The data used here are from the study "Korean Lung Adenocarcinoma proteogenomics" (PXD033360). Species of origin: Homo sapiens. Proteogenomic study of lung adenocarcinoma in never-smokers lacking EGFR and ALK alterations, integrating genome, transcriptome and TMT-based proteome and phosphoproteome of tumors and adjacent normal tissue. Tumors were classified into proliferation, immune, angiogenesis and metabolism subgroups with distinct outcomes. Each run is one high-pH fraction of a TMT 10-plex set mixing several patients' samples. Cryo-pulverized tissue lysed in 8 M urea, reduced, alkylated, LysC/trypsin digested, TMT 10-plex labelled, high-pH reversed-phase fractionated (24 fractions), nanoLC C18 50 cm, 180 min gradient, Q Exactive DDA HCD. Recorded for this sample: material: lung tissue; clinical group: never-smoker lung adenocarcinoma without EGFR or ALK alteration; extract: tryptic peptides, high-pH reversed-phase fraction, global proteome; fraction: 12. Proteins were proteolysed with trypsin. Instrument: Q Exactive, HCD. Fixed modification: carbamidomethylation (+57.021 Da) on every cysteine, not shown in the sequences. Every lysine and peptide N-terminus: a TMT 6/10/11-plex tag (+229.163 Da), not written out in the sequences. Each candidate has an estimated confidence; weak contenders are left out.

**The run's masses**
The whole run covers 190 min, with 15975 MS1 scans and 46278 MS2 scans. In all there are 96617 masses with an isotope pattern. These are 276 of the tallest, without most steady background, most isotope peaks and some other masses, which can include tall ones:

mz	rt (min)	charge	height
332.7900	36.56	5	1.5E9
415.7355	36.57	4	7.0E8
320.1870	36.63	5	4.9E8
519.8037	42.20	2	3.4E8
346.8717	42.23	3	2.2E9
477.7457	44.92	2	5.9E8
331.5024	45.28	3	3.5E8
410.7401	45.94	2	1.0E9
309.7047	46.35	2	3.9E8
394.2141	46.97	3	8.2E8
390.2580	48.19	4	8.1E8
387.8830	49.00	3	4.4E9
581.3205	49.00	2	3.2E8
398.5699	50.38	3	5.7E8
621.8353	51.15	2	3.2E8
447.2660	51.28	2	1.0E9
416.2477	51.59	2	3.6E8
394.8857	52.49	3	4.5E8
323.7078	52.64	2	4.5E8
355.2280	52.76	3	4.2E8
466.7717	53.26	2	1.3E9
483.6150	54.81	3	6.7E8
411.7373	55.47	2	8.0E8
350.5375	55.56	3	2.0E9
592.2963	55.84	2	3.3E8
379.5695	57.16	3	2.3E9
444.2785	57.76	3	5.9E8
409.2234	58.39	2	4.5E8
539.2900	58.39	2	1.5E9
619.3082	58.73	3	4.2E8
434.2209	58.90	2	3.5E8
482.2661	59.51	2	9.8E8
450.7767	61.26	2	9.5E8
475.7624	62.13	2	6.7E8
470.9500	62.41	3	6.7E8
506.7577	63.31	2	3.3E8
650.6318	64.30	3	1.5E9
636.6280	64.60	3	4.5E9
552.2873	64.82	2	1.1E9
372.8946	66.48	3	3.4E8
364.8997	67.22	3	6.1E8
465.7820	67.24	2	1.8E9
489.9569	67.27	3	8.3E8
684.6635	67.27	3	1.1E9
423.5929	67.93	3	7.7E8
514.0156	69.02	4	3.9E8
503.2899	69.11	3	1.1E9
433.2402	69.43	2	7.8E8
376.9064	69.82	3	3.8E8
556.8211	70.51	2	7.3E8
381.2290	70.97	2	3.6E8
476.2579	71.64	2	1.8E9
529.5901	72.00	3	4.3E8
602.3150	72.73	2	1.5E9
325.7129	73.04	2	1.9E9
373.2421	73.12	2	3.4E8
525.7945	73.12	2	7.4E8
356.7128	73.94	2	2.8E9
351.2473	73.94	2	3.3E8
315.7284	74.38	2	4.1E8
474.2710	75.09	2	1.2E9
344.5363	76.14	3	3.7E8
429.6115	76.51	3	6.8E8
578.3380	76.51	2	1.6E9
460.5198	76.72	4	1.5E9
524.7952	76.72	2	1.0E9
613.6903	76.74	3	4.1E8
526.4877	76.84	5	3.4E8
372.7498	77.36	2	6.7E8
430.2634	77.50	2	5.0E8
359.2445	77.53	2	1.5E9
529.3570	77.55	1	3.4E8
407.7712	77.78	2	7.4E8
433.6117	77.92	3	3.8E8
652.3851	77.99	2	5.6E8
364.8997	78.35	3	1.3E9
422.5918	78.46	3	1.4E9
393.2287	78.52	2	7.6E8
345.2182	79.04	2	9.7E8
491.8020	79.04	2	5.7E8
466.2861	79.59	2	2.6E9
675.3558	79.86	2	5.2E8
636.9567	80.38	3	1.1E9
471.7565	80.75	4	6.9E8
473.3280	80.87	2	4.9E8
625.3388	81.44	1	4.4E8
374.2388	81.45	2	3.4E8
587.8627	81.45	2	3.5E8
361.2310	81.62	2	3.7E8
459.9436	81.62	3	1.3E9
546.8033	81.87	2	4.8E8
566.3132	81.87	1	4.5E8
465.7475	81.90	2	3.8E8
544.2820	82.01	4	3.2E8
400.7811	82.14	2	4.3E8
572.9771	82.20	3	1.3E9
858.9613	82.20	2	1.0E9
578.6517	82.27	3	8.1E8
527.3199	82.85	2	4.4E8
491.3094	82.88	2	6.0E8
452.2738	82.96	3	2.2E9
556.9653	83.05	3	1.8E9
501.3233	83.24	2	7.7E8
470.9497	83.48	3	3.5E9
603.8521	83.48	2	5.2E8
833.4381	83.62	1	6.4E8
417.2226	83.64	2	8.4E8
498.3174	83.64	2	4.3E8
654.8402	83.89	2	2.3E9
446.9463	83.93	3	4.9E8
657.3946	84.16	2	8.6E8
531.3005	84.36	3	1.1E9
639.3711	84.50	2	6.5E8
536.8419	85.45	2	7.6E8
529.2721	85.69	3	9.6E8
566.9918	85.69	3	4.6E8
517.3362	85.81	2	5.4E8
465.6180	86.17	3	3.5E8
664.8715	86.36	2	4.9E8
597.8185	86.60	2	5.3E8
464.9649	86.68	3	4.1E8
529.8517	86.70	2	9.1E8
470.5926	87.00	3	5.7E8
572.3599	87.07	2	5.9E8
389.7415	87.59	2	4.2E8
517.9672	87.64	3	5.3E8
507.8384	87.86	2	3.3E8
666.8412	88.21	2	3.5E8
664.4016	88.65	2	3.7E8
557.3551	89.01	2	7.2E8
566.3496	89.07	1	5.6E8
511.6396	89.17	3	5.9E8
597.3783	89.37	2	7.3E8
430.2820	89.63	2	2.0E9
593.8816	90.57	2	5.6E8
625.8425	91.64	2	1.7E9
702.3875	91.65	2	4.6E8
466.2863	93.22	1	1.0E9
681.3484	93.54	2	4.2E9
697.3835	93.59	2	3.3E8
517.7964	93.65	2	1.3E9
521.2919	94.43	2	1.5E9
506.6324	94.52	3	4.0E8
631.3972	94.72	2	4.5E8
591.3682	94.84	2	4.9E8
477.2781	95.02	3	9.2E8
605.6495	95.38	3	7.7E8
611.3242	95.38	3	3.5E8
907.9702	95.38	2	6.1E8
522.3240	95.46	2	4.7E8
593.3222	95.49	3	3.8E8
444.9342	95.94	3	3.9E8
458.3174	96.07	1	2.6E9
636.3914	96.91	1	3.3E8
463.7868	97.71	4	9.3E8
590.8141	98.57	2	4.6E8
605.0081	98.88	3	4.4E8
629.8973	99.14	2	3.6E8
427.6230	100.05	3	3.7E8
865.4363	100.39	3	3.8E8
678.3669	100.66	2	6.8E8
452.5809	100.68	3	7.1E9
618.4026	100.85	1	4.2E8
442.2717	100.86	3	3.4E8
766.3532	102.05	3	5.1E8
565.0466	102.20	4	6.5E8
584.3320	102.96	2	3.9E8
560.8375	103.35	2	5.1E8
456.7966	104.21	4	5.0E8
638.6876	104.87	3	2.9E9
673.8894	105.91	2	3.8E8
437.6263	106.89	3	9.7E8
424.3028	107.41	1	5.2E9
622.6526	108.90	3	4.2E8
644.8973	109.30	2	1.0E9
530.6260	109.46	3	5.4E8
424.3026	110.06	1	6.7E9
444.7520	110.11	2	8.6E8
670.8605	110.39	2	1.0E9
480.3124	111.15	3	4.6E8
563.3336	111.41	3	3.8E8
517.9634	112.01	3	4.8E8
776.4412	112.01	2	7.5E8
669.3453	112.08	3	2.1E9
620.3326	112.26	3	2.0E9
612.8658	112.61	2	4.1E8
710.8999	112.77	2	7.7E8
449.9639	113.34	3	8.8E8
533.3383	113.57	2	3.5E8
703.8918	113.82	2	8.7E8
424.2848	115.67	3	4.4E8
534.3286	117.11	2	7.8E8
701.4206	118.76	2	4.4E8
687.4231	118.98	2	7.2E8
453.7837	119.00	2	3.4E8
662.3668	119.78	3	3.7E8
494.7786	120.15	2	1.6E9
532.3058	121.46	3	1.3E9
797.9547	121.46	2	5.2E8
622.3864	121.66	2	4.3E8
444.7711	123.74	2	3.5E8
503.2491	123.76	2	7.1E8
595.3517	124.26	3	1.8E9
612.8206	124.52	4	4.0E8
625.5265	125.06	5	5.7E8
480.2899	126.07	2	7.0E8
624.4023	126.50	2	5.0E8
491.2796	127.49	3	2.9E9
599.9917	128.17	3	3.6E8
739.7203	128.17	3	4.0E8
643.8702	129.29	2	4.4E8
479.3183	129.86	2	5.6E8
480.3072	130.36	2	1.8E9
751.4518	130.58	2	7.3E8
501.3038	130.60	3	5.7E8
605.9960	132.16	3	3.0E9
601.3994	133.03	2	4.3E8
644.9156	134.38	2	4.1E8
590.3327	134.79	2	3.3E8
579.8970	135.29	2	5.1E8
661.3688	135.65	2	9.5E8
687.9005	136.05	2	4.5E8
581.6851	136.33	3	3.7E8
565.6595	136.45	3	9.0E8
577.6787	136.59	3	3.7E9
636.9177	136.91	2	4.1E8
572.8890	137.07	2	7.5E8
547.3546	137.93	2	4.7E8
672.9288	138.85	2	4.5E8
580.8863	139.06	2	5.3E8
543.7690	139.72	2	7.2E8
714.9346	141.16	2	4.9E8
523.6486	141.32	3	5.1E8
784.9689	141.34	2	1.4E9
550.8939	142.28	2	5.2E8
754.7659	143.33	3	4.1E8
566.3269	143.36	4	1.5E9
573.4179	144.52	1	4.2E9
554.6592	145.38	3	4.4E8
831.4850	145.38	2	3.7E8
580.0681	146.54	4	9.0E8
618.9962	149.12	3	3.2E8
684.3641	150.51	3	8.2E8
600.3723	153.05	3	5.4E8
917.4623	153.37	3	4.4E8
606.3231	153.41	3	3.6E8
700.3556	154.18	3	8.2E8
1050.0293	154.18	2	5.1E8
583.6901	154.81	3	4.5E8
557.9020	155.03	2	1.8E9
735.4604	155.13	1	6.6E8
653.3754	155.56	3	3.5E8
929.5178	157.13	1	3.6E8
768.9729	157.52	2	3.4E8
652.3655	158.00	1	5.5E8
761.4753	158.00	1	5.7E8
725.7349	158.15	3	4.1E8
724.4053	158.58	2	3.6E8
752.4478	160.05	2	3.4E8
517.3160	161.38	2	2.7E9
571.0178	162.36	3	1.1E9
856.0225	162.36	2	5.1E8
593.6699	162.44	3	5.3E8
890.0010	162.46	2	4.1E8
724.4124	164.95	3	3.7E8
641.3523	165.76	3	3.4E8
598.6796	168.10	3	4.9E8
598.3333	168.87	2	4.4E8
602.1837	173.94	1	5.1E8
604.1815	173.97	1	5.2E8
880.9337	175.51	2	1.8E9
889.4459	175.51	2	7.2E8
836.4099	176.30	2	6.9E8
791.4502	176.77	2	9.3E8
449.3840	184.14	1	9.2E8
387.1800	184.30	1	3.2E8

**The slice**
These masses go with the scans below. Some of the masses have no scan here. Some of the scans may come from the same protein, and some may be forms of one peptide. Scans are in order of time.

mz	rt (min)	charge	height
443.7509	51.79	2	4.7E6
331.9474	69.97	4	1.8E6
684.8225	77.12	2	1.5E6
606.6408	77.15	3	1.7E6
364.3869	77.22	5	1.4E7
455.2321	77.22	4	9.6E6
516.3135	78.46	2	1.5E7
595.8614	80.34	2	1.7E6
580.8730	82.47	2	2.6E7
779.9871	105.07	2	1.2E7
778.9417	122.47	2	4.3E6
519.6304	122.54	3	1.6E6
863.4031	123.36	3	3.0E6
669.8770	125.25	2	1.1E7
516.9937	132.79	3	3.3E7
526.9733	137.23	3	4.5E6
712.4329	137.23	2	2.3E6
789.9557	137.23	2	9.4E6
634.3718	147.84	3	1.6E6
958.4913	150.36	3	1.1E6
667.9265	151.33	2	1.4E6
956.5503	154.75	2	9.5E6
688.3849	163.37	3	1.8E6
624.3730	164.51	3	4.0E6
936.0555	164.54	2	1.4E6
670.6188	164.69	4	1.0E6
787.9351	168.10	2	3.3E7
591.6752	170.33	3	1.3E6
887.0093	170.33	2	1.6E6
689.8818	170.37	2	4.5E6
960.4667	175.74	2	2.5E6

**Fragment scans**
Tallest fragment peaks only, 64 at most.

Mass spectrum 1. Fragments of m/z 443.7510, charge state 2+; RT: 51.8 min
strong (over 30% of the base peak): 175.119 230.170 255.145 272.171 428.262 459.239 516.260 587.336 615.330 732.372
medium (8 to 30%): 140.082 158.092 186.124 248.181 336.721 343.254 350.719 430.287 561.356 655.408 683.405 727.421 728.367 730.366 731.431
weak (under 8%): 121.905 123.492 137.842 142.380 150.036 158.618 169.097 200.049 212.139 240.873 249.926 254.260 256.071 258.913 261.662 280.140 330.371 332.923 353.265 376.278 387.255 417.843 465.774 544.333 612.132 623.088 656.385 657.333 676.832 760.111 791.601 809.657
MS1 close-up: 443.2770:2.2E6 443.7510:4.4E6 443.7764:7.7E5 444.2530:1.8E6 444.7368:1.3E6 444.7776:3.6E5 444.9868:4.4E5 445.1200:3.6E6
Assigned peaks: 175.119: y1, 272.171: y2, 428.262: y4, 459.239: b3, 516.260: b4, 615.330: b5, 158.092: y1-NH3, 255.145: y2-NH3, 587.336: a5, 230.170: tag ion
Top hit: GGDGVPR 75%
From: Late secretory pathway protein AVL9 homolog (AVL9, Q8NBF6), if the peptide is right

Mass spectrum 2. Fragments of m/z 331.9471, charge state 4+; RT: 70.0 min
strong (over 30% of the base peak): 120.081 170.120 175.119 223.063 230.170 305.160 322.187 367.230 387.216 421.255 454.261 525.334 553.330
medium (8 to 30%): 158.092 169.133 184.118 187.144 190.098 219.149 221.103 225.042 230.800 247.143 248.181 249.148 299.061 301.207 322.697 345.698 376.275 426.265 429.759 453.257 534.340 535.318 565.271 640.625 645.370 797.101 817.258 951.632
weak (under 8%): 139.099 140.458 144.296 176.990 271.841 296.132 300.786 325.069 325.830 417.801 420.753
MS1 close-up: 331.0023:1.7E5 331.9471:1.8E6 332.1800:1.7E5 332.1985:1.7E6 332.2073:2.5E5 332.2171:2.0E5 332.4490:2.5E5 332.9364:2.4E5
Assigned peaks: 175.119: y1, 322.187: y2, 421.255: y3, 534.340: y4, 367.230: b1, 184.118: b1 2+, 454.261: b2, 553.330: b3, 345.698: b4 2+, 230.800: b4 3+, 158.092: y1-NH3, 305.160: y2-NH3, 535.318: b3-H2O, 387.216: b5-H2O 2+, 426.265: a2, 525.334: a3, 219.149: internal VF-CO, 247.143: internal VF, 120.081: immonium F, 230.170: tag ion
Top hit: HSVHTLVFR 99%
From: Pleiotropic regulator 1 (PLRG1, O43660)

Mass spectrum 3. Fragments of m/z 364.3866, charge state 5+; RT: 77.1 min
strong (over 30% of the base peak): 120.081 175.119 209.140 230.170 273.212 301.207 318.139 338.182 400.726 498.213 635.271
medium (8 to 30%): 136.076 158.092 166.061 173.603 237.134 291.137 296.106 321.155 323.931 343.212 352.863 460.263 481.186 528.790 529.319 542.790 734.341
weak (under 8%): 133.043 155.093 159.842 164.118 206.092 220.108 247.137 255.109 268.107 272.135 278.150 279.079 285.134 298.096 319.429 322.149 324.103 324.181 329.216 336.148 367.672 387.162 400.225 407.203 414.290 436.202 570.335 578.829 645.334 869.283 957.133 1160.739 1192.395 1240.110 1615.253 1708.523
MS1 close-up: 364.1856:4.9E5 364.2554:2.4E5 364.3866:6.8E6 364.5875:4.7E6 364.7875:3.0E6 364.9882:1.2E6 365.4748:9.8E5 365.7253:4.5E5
Assigned peaks: 175.119: y1, 338.182: y2, 498.213: y3, 635.271: y4, 318.139: y4 2+, 734.341: y5, 367.672: y5 2+, 436.202: y6 2+, 291.137: y6 3+, 301.207: b1, 414.290: b2, 529.319: b3, 343.212: b4 2+, 400.726: b5 2+, 542.790: b7 2+, 158.092: y1-NH3, 321.155: y2-NH3, 481.186: y3-NH3, 273.212: a1, 209.140: internal HV-CO, 237.134: internal HV, 272.135: internal DR, 285.134: internal FH, 296.106: internal CY-CO, 298.096: internal HC, 324.103: internal CY, 387.162: internal DRD, 120.081: immonium F, 133.043: immonium C(cam), 136.076: immonium Y, 230.170: tag ion
Top hit: ALDRDFHVHCYR 99%
From: Lipoma-preferred partner (LPP, Q93052)

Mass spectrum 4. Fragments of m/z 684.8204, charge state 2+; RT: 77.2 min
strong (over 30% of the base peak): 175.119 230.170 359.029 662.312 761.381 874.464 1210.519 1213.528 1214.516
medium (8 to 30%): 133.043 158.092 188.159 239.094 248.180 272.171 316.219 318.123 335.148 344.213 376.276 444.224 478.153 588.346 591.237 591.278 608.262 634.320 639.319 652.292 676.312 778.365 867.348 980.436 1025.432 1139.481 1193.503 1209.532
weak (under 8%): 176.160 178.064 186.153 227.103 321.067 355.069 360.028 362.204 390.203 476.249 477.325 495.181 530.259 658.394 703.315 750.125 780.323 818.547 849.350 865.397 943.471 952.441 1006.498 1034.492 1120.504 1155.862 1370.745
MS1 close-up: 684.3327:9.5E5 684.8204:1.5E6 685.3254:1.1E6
Assigned peaks: 175.119: y1, 335.148: y2, 495.181: y3, 608.262: y4, 778.365: y6, 865.397: y7, 1025.432: y8, 344.213: b1, 591.278: b3, 662.312: b4, 761.381: b5, 874.464: b6, 1034.492: b7, 158.092: y1-NH3, 318.123: y2-NH3, 478.153: y3-NH3, 591.237: y4-NH3, 316.219: a1, 476.249: a2, 634.320: a4, 1006.498: a7, 676.312: p-NH3 2+, 444.224: internal AVLC, 133.043: immonium C(cam), 230.170: tag ion
Top hit: NCSAVLCCR 99%
From: Phospholipid-transporting ATPase IF (ATP11B, Q9Y2G3)
Apparently also in the isolation window: CCTESLVNR, charge 2, m/z 684.33; its peaks: 588.346: y5, 780.323: b4, 867.348: b5, 980.436: b6

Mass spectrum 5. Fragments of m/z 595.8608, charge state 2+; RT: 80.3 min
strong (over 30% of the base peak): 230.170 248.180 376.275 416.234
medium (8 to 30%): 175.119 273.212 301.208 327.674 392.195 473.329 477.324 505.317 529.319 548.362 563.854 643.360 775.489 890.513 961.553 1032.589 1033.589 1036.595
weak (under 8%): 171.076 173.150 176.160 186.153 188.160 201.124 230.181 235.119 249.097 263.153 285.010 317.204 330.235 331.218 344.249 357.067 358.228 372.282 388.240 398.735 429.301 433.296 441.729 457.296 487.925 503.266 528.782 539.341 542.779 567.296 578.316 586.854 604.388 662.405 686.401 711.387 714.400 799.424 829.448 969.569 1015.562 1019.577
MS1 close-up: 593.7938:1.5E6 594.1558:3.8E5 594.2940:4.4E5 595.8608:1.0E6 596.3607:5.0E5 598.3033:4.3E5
Assigned peaks: 376.275: y1, 477.324: y2, 548.362: y3, 662.405: y4, 775.489: y5, 890.513: y6, 301.208: b1, 416.234: b2, 529.319: b3, 643.360: b4, 714.400: b5, 273.212: a1, 686.401: a5, 586.854: p-H2O 2+, 230.170: tag ion
Top hit: ADINATK 99%
From: Cerebellar degeneration-related protein 2-like (CDR2L, Q86X02)

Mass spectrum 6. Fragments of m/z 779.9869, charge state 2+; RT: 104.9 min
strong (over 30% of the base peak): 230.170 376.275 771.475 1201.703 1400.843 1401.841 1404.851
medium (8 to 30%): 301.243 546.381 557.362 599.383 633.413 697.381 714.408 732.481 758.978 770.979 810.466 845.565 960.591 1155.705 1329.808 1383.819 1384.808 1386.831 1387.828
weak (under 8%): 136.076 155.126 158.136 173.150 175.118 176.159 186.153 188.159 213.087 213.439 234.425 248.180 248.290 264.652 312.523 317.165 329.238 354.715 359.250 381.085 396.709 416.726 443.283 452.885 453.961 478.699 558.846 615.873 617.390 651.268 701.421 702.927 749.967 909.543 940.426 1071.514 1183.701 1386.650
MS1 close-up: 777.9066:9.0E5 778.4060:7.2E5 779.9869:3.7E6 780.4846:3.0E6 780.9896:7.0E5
Assigned peaks: 376.275: y1, 546.381: y3, 633.413: y4, 732.481: y5, 845.565: y6, 960.591: y7, 558.846: y8 2+, 615.873: y9 2+, 329.238: b1, 443.283: b2, 599.383: b3, 714.408: b4, 1183.701: b9, 359.250: y1-NH3, 697.381: b4-NH3, 810.466: b5-NH3, 909.543: b6-NH3, 301.243: a1, 1155.705: a9, 770.979: p-H2O 2+, 771.475: p-NH3 2+, 230.170: tag ion
Top hit: VNRDIVSGLK 99%
From: Rho GDP-dissociation inhibitor 2 (ARHGDIB, P52566)

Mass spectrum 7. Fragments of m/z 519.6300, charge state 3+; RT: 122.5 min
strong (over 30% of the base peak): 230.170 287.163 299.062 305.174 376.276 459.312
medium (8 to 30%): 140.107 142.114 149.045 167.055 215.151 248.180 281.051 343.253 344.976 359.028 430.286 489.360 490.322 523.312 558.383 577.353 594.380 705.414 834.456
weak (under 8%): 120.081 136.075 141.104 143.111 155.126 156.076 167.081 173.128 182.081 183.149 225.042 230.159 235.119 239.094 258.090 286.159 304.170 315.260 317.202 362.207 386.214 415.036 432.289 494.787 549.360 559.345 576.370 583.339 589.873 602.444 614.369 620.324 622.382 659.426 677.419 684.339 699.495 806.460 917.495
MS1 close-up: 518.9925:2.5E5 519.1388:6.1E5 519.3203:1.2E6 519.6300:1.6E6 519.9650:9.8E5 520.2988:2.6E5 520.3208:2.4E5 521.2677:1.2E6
Assigned peaks: 376.276: y1, 523.312: y2, 622.382: y3, 343.253: b1, 490.322: b2, 577.353: b3, 705.414: b4, 834.456: b5, 459.312: y2-CH4SO, 558.383: y3-CH4SO, 659.426: y4-CH4SO, 559.345: b3-H2O, 917.495: b6-H2O, 315.260: a1, 549.360: a3, 677.419: a4, 806.460: a5, 120.081: immonium F, 230.170: tag ion
Top hit: LFSQETVM[Oxidation]K 99%
From: Adipocyte plasma membrane-associated protein (APMAP, Q9HDC9)

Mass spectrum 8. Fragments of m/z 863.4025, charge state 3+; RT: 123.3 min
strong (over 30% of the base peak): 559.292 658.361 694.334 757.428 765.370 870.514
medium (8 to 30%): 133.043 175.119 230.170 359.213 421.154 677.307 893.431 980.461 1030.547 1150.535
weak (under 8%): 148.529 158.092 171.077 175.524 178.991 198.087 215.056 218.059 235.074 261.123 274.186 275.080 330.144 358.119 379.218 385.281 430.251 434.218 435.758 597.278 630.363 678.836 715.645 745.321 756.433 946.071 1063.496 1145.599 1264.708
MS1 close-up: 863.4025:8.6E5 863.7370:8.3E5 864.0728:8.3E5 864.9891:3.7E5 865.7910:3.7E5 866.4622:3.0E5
Assigned peaks: 175.119: y1, 274.186: y2, 434.218: y3, 597.278: y4, 694.334: y5, 765.370: y6, 893.431: y7, 980.461: y8, 359.213: b1, 430.251: b2, 559.292: b3, 658.361: b4, 757.428: b5, 870.514: b6, 1030.547: b7, 158.092: y1-NH3, 677.307: y5-NH3, 1063.496: y9-CH4SO, 1150.535: y10-CH4SO, 630.363: a4, 218.059: internal CG, 235.074: internal SM[Oxidation], 261.123: internal PY, 275.080: internal CGG, 421.154: internal PYC, 133.043: immonium C(cam), 230.170: tag ion
Top hit: EAEVVLCGGTESM[Oxidation]SQAPYCVR 99%
From: 3-ketoacyl-CoA thiolase, mitochondrial (ACAA2, P42765)

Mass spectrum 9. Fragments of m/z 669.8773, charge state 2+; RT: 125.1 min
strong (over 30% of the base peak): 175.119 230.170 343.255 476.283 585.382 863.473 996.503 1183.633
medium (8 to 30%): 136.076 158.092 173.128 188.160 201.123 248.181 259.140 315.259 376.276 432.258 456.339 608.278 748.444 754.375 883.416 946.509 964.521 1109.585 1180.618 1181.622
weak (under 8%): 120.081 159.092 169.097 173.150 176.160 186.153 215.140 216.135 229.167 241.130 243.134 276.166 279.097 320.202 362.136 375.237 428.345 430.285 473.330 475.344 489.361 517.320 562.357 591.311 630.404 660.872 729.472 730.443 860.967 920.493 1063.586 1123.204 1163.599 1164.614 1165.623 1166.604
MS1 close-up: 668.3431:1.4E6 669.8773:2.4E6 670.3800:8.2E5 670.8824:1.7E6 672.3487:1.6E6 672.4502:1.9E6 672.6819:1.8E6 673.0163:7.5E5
Assigned peaks: 175.119: y1, 276.166: y2, 375.237: y3, 476.283: y4, 591.311: y5, 754.375: y6, 883.416: y7, 996.503: y8, 343.255: b1, 456.339: b2, 585.382: b3, 748.444: b4, 863.473: b5, 964.521: b6, 1063.586: b7, 158.092: y1-NH3, 259.140: y2-NH3, 946.509: b6-H2O, 315.259: a1, 428.345: a2, 660.872: p-H2O 2+, 173.128: internal TV-CO, 201.123: internal TV, 215.140: internal LE-CO, 243.134: internal LE, 279.097: internal YD, 136.076: immonium Y, 230.170: tag ion
Top hit: LLEYDTVTR 99%
From: Adipocyte plasma membrane-associated protein (APMAP, Q9HDC9)

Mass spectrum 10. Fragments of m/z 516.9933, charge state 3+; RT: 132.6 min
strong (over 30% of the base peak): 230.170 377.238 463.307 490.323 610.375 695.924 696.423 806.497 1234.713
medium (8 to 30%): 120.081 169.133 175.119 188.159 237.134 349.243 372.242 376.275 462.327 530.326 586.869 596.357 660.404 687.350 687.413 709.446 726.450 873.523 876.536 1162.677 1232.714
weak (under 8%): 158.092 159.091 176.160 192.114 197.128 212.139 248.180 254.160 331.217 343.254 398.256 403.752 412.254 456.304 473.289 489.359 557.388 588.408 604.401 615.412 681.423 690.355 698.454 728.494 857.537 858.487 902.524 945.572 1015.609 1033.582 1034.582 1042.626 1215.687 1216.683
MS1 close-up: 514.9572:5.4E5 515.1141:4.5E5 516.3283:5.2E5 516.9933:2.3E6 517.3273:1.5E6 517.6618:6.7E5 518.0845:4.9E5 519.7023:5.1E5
Assigned peaks: 376.275: y1, 463.307: y2, 610.375: y3, 709.446: y4, 806.497: y5, 403.752: y5 2+, 530.326: y7 2+, 586.869: y8 2+, 377.238: b1, 490.323: b2, 372.242: b4 2+, 945.572: y6-NH3, 473.289: y6-NH3 2+, 1042.626: y7-NH3, 726.450: b4-NH3, 412.254: b5-NH3 2+, 349.243: a1, 462.327: a2, 120.081: immonium F, 230.170: tag ion
Top hit: FLPRPVFSK 99%
From: Glutathione S-transferase Mu 1 (GSTM1, P09488)

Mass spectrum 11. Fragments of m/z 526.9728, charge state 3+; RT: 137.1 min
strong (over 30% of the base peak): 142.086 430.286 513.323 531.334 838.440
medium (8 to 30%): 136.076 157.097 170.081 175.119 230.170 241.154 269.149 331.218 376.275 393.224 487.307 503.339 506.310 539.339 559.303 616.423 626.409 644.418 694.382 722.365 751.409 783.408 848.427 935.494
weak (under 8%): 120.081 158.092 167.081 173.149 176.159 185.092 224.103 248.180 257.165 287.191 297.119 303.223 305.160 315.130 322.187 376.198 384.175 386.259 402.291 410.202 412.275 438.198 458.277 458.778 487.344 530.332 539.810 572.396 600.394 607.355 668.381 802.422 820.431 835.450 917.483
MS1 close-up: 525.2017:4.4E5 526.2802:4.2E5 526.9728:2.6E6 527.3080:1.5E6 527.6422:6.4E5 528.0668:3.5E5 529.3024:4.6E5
Assigned peaks: 175.119: y1, 322.187: y2, 393.224: y3, 506.310: y4, 607.355: y5, 694.382: y6, 751.409: y7, 838.440: y8, 935.494: y9, 331.218: b1, 430.286: b2, 531.334: b3, 644.418: b4, 158.092: y1-NH3, 305.160: y2-NH3, 376.198: y3-NH3, 820.431: y8-H2O, 917.483: y9-H2O, 412.275: b2-H2O, 513.323: b3-H2O, 626.409: b4-H2O, 303.223: a1, 402.291: a2, 503.339: a3, 616.423: a4, 157.097: internal PS-CO, 167.081: internal PS-H2O, 185.092: internal PS, 120.081: immonium F, 230.170: tag ion
Top hit: TVTIPSGSTLAFR 99%
From: Gasdermin-D (GSDMD, P57764)

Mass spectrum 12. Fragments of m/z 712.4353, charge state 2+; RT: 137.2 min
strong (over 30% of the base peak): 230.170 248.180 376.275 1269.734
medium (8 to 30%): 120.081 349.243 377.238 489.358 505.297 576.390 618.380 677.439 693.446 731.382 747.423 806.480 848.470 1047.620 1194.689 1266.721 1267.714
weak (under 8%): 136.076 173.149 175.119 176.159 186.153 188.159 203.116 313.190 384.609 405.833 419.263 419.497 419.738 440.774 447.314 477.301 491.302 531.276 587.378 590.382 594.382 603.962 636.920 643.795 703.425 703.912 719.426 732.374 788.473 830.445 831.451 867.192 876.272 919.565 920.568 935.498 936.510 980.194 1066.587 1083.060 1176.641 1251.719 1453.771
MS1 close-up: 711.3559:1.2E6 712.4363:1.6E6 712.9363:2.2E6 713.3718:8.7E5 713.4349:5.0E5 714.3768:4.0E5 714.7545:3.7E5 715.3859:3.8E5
Assigned peaks: 376.275: y1, 489.358: y2, 576.390: y3, 677.439: y4, 806.480: y5, 919.565: y6, 1047.620: y7, 377.238: b1, 505.297: b2, 618.380: b3, 747.423: b4, 848.470: b5, 935.498: b6, 788.473: y5-H2O, 831.451: b5-NH3, 349.243: a1, 477.301: a2, 590.382: a3, 719.426: a4, 703.425: p-H2O 2+, 703.912: p-NH3 2+, 120.081: immonium F, 230.170: tag ion
Top hit: FQLETSLK 90%
From: Aldo-keto reductase family 7 member A3 (AKR7A3, O95154)

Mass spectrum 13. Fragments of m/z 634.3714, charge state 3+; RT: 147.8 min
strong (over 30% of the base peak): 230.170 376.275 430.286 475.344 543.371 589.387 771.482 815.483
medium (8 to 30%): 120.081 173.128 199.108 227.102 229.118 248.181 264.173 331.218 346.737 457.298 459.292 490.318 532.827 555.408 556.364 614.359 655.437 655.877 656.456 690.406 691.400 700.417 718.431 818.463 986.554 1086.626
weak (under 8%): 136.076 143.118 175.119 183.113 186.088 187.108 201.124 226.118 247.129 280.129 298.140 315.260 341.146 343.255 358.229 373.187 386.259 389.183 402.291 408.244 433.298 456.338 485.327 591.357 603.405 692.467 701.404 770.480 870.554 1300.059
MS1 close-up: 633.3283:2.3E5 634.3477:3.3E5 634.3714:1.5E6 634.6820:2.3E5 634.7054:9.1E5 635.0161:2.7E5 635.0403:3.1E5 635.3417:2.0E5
Assigned peaks: 376.275: y1, 475.344: y2, 589.387: y3, 718.431: y4, 815.483: y5, 408.244: y5 2+, 331.218: b1, 430.286: b2, 543.371: b3, 656.456: b4, 771.482: b5, 870.554: b6, 1086.626: b8, 700.417: y4-H2O, 701.404: y4-NH3, 402.291: a2, 173.128: internal VT-CO, 183.113: internal VT-H2O, 199.108: internal PE-CO, 201.124: internal VT, 227.102: internal PE, 229.118: internal LD, 341.146: internal PEN, 230.170: tag ion
Top hit: TVLLDVTDPENVK 99%
From: Dehydrogenase/reductase SDR family member 9 (DHRS9, Q9BPW9)

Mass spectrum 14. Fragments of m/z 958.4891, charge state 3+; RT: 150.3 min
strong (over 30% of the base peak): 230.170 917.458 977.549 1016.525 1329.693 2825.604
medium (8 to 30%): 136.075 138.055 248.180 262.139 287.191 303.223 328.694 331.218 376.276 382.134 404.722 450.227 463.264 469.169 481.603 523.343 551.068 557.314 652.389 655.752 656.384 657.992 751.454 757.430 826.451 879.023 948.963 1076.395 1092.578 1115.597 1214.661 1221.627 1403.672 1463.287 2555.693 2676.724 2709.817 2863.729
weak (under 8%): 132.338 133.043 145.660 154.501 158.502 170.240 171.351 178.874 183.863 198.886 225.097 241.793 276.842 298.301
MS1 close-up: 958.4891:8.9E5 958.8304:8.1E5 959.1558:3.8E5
Assigned peaks: 376.276: y1, 523.343: y2, 652.389: y3, 751.454: y4, 977.549: y6, 1092.578: y7, 1221.627: y8, 331.218: b1, 557.314: b3, 656.384: b4, 757.430: b5, 917.458: b6, 1016.525: b7, 1115.597: b8, 1214.661: b9, 1329.693: b10, 948.963: b15 2+, 303.223: a1, 225.097: internal SH, 382.134: internal HED, 469.169: internal SHED, 133.043: immonium C(cam), 230.170: tag ion
Top hit: TPEVTCVVVDVSHEDPEVQ[Deamidated]FK 99%
From: Immunoglobulin heavy constant gamma 3 (IGHG3, P01860)

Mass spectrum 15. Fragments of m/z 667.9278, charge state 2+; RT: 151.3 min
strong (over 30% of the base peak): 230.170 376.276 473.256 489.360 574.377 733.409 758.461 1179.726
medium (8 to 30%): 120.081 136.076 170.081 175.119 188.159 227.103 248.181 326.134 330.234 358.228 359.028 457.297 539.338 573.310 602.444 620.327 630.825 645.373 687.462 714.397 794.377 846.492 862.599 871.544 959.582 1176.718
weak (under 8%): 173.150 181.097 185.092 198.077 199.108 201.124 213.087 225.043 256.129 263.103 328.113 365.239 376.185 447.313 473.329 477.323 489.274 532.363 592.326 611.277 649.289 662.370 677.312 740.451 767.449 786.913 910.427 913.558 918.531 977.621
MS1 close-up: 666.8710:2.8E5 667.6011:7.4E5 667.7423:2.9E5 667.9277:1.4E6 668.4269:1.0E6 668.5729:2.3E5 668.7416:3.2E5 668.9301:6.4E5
Assigned peaks: 376.276: y1, 489.360: y2, 602.444: y3, 862.599: y5, 977.621: y6, 358.228: b1, 473.256: b2, 620.327: b3, 733.409: b4, 846.492: b5, 959.582: b6, 330.234: a1, 592.326: a3, 376.185: internal DFL, 489.274: internal DFLL, 120.081: immonium F, 230.170: tag ion
Top hit: QDFLLLK 99%
From: Dehydrogenase/reductase SDR family member 9 (DHRS9, Q9BPW9)

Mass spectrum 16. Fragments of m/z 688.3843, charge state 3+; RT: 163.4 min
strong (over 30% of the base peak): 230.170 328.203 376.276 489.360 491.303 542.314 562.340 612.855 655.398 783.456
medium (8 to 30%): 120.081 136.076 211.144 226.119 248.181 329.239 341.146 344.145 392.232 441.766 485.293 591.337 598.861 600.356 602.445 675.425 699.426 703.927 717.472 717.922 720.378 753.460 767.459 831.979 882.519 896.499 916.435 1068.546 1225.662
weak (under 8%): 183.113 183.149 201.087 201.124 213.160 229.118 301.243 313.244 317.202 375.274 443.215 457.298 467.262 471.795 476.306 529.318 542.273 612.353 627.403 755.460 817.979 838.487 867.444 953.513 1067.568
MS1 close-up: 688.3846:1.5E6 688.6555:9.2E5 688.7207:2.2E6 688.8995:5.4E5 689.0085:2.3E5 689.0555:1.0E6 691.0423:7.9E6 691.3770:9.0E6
Assigned peaks: 376.276: y1, 491.303: y2, 562.340: y3, 675.425: y4, 838.487: y5, 953.513: y6, 1068.546: y7, 317.202: b1, 485.293: b3, 542.314: b4, 655.398: b5, 783.456: b6, 882.519: b7, 1225.662: b10, 457.298: a3, 627.403: a5, 755.460: a6, 201.124: internal LN[Deamidated]-CO, 213.160: internal VL, 226.119: internal PAG, 229.118: internal LN[Deamidated], 344.145: internal LN[Deamidated]D, 443.215: internal VLN[Deamidated]D, 467.262: internal PAGLQ, 136.076: immonium Y, 230.170: tag ion
Top hit: SPAGLQVLN[Deamidated]DYLADK 98%
From: Elongation factor 1-beta (EEF1B2, P24534)

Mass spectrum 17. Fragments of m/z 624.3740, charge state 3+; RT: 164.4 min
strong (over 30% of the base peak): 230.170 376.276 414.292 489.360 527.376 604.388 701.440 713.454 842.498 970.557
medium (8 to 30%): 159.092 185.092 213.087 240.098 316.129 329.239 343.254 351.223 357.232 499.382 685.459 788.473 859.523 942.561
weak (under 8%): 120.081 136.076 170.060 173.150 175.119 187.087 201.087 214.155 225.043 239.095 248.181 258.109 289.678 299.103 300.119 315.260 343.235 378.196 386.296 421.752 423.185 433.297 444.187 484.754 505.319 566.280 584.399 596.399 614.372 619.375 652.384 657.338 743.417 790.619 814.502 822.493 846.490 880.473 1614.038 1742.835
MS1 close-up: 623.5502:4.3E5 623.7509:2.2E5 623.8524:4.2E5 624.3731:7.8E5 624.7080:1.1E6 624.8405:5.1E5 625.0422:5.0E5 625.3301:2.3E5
Assigned peaks: 376.276: y1, 489.360: y2, 604.388: y3, 701.440: y4, 351.223: y4 2+, 788.473: y5, 343.254: b1, 414.292: b2, 527.376: b3, 713.454: b4, 842.498: b5, 970.557: b6, 315.260: a1, 386.296: a2, 499.382: a3, 685.459: a4, 814.502: a5, 942.561: a6, 185.092: internal SP, 213.087: internal PD, 240.098: internal EQ-H2O, 258.109: internal EQ, 300.119: internal SPD, 316.129: internal WE, 444.187: internal WEQ, 159.092: immonium W, 230.170: tag ion
Top hit: LAIWEQLSPDIK 99%
From: Dehydrogenase/reductase SDR family member 9 (DHRS9, Q9BPW9)

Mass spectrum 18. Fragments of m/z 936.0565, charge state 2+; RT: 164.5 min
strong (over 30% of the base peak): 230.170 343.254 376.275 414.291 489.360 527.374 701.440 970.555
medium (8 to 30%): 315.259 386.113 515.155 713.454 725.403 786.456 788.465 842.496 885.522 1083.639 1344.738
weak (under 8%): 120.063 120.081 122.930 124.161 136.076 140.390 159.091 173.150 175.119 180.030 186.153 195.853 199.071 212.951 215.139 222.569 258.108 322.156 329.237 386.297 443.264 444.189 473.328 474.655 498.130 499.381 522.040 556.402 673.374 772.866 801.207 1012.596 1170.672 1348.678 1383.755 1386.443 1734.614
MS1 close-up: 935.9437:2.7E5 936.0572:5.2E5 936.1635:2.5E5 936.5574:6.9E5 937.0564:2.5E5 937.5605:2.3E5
The same neutral mass as scan 17, at another charge and at about the same time. The peaks in common include scan 17's b3, b4, b5, b6, y1, y2, y4 and y5.
Assigned peaks: 376.275: y1, 489.360: y2, 701.440: y4, 788.465: y5, 1344.738: y9, 343.254: b1, 414.291: b2, 527.374: b3, 713.454: b4, 842.496: b5, 970.555: b6, 1083.639: b7, 1170.672: b8, 1012.596: y7-NH3, 315.259: a1, 386.297: a2, 499.381: a3, 258.108: internal EQ, 444.189: internal WEQ, 159.091: immonium W, 230.170: tag ion
Top hit: LAIWEQLSPDIK 99%
From: Dehydrogenase/reductase SDR family member 9 (DHRS9, Q9BPW9)

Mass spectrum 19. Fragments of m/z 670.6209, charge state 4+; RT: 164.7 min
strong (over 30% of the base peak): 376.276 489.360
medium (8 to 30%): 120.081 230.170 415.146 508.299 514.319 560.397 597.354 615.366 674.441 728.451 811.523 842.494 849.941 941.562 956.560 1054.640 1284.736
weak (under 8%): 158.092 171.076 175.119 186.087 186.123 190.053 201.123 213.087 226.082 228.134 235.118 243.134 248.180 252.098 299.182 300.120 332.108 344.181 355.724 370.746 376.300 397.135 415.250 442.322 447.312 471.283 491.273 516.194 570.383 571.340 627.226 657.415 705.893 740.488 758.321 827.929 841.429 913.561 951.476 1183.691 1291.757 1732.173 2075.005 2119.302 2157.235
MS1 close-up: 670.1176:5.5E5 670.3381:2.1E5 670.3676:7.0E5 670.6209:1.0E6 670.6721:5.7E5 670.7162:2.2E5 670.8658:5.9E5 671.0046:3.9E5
Assigned peaks: 376.276: y1, 489.360: y2, 560.397: y3, 674.441: y4, 415.250: b3, 514.319: b4, 615.366: b5, 728.451: b6, 842.494: b7, 941.562: b8, 1054.640: b9, 1183.691: b10, 657.415: y4-NH3, 597.354: b5-H2O, 913.561: a8, 158.092: internal NA-CO, 186.087: internal NA, 201.123: internal VT, 228.134: internal LN, 243.134: internal LE, 332.108: internal SED, 230.170: tag ion
Top hit: GAGVTLNVLEM[Oxidation]TSEDLENALK picked at isotope +1 90%
From: UDP-glucuronosyltransferase 1A6 (UGT1A6, P19224) (or a close relative)

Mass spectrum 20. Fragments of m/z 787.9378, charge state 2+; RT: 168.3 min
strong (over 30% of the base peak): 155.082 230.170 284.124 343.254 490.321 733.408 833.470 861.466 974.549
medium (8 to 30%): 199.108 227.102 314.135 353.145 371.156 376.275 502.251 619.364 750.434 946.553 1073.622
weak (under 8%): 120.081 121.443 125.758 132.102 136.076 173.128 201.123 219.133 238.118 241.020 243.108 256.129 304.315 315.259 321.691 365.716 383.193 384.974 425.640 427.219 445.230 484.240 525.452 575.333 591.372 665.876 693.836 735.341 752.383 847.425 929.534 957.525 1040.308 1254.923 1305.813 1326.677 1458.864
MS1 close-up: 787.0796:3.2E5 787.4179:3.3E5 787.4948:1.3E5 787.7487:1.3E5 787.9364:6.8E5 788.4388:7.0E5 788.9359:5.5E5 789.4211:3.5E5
Assigned peaks: 132.102: y1, 219.133: y2, 445.230: y4, 502.251: y5, 343.254: b1, 490.321: b2, 619.364: b3, 733.408: b4, 861.466: b5, 974.549: b6, 1073.622: b7, 201.123: y2-H2O, 427.219: y4-H2O, 484.240: y5-H2O, 957.525: b6-NH3, 315.259: a1, 591.372: a3, 833.470: a5, 946.553: a6, 155.082: internal GP, 199.108: internal PE-CO, 227.102: internal PE, 243.108: internal NQ, 284.124: internal GPE, 314.135: internal PES, 371.156: internal GPES, 383.193: internal VGPE, 120.081: immonium F, 230.170: tag ion
Top hit: LFENQLVGPESI 99%
From: Adipocyte plasma membrane-associated protein (APMAP, Q9HDC9)

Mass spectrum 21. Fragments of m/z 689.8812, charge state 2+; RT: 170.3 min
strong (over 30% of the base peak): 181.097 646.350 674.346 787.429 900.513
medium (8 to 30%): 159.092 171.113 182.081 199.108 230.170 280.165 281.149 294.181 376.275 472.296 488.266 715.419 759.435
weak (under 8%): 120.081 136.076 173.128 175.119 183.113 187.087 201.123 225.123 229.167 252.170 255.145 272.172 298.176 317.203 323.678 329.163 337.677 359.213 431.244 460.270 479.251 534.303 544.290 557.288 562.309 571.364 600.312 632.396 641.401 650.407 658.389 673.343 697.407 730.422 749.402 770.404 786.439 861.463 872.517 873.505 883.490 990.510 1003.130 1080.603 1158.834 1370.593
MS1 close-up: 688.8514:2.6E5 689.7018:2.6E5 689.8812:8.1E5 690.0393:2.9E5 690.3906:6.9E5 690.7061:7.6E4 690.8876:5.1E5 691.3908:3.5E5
Assigned peaks: 182.081: y1, 281.149: y2, 479.251: y4, 317.203: b1, 431.244: b2, 488.266: b3, 674.346: b4, 787.429: b5, 900.513: b6, 770.404: b5-NH3, 883.490: b6-NH3, 1080.603: b8-H2O, 460.270: a3, 646.350: a4, 759.435: a5, 872.517: a6, 171.113: internal PT-CO, 173.128: internal TV-CO, 181.097: internal PT-H2O, 183.113: internal TV-H2O, 199.108: internal PT, 201.123: internal TV, 280.165: internal PTV-H2O, 298.176: internal PTV, 136.076: immonium Y, 159.092: immonium W, 230.170: tag ion
Top hit: SNGWILPTVY 99%
From: Aldo-keto reductase family 7 member A3 (AKR7A3, O95154) (or a close relative)

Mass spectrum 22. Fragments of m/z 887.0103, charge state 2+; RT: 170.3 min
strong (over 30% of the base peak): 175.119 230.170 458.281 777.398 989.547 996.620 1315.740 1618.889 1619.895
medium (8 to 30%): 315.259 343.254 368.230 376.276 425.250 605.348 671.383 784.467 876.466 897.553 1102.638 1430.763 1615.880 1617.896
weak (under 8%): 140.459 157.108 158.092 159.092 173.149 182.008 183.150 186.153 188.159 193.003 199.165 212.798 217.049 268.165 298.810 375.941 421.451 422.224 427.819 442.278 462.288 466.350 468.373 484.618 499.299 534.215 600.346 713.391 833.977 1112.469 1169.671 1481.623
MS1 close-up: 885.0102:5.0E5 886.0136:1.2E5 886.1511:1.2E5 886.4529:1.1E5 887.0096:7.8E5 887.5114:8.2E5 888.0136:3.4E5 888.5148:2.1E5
Assigned peaks: 175.119: y1, 442.278: y4, 499.299: y5, 600.346: y6, 671.383: y7, 784.467: y8, 897.553: y9, 996.620: y10, 1315.740: y13, 1430.763: y14, 343.254: b1, 458.281: b2, 605.348: b3, 777.398: b5, 876.466: b6, 989.547: b7, 1102.638: b8, 157.108: y1-H2O, 158.092: y1-NH3, 368.230: y3-NH3, 425.250: y4-NH3, 315.259: a1, 268.165: internal GPL, 230.170: tag ion
Top hit: LDFGDVLLATGGPLR 99%
From: Perforin-1 (PRF1, P14222)

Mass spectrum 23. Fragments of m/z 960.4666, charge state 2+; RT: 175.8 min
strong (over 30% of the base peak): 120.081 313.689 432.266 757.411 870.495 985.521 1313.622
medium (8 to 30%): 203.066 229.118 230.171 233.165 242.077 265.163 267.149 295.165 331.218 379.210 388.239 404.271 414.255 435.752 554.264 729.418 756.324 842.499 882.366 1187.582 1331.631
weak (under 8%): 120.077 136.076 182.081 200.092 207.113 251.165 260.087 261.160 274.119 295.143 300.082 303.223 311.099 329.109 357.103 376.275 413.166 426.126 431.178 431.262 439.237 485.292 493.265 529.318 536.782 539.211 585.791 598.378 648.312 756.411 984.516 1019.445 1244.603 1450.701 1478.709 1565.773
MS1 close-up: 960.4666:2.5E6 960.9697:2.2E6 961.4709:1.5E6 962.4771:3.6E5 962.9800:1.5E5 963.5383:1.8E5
Assigned peaks: 182.081: y1, 295.165: y2, 331.218: b1, 432.266: b2, 529.318: b3, 757.411: b5, 870.495: b6, 985.521: b7, 1187.582: b9, 1244.603: b10, 1331.631: b11, 1478.709: b12, 414.255: b2-H2O, 1313.622: b11-H2O, 303.223: a1, 404.271: a2, 729.418: a5, 842.499: a6, 1450.701: a12, 203.066: internal DS, 229.118: internal LD, 233.165: internal FL-CO, 242.077: internal SDG-H2O, 260.087: internal SDG, 261.160: internal FL, 267.149: internal FF-CO, 295.143: internal FF, 431.178: internal LDSD, 439.237: internal PPML, 554.264: internal PPMLD, 120.081: immonium F, 136.076: immonium Y, 230.171: tag ion
Top hit: TTPPMLDSDGSFFLY 99%
From: Immunoglobulin heavy constant gamma 3 (IGHG3, P01860) (or a close relative)

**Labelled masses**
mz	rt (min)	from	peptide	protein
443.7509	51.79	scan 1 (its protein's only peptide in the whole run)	GGDGVPR (uncertain)	AVL9, if the peptide is right (rests on one peptide)
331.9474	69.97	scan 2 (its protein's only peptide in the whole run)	HSVHTLVFR	PLRG1 (rests on one peptide)
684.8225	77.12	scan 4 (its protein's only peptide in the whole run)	NCSAVLCCR	ATP11B (rests on one peptide)
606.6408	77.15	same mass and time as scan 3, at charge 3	ALDRDFHVHCYR	LPP
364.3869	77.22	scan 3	ALDRDFHVHCYR	LPP
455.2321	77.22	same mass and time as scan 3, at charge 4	ALDRDFHVHCYR	LPP
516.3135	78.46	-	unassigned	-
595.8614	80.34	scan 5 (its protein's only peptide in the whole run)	ADINATK	CDR2L (rests on one peptide)
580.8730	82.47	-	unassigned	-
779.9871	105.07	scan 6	VNRDIVSGLK	ARHGDIB
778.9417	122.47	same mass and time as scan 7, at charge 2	LFSQETVM[Oxidation]K	APMAP
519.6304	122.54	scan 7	LFSQETVM[Oxidation]K	APMAP
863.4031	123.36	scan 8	EAEVVLCGGTESM[Oxidation]SQAPYCVR	ACAA2
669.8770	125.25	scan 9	LLEYDTVTR	APMAP
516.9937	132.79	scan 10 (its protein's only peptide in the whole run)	FLPRPVFSK	GSTM1 (rests on one peptide)
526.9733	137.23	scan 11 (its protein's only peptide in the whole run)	TVTIPSGSTLAFR	GSDMD (rests on one peptide)
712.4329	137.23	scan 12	FQLETSLK	AKR7A3
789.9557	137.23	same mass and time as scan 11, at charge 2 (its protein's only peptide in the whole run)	TVTIPSGSTLAFR	GSDMD (rests on one peptide)
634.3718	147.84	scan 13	TVLLDVTDPENVK	DHRS9
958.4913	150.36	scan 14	TPEVTCVVVDVSHEDPEVQ[Deamidated]FK	IGHG3
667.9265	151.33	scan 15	QDFLLLK	DHRS9
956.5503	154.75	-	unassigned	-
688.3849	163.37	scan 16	SPAGLQVLN[Deamidated]DYLADK	EEF1B2
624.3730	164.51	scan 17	LAIWEQLSPDIK	DHRS9
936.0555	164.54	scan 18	LAIWEQLSPDIK	DHRS9
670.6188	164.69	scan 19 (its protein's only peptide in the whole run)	GAGVTLNVLEM[Oxidation]TSEDLENALK picked at isotope +1	UGT1A6 (or a close relative) (rests on one peptide)
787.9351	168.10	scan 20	LFENQLVGPESI	APMAP
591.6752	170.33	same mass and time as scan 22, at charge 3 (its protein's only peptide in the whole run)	LDFGDVLLATGGPLR	PRF1 (rests on one peptide)
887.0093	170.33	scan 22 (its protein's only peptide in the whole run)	LDFGDVLLATGGPLR	PRF1 (rests on one peptide)
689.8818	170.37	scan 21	SNGWILPTVY	AKR7A3 (or a close relative)
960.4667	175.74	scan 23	TTPPMLDSDGSFFLY	IGHG3 (or a close relative)

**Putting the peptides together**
- Scans 7, 9 and 20: 3 peptides of Adipocyte plasma membrane-associated protein (APMAP, Q9HDC9). These scans cover residues 94-105, 239-247 and 348-356 of its 416 residues.
- Scans 12 and 21: 2 peptides of Aldo-keto reductase family 7 member A3 (AKR7A3, O95154). These scans cover residues 93-100 and 159-168 of its 331 residues. 1 of the peptides could also come from a close relative.
- Scans 13, 15, 17 and 18: 3 peptides of Dehydrogenase/reductase SDR family member 9 (DHRS9, Q9BPW9). These scans cover residues 79-91, 224-235 and 302-308 of its 319 residues.
- Scans 14 and 23: 2 peptides of Immunoglobulin heavy constant gamma 3 (IGHG3, P01860). These scans cover residues 186-206 and 323-337 of its 446 residues. 1 of the peptides could also come from a close relative.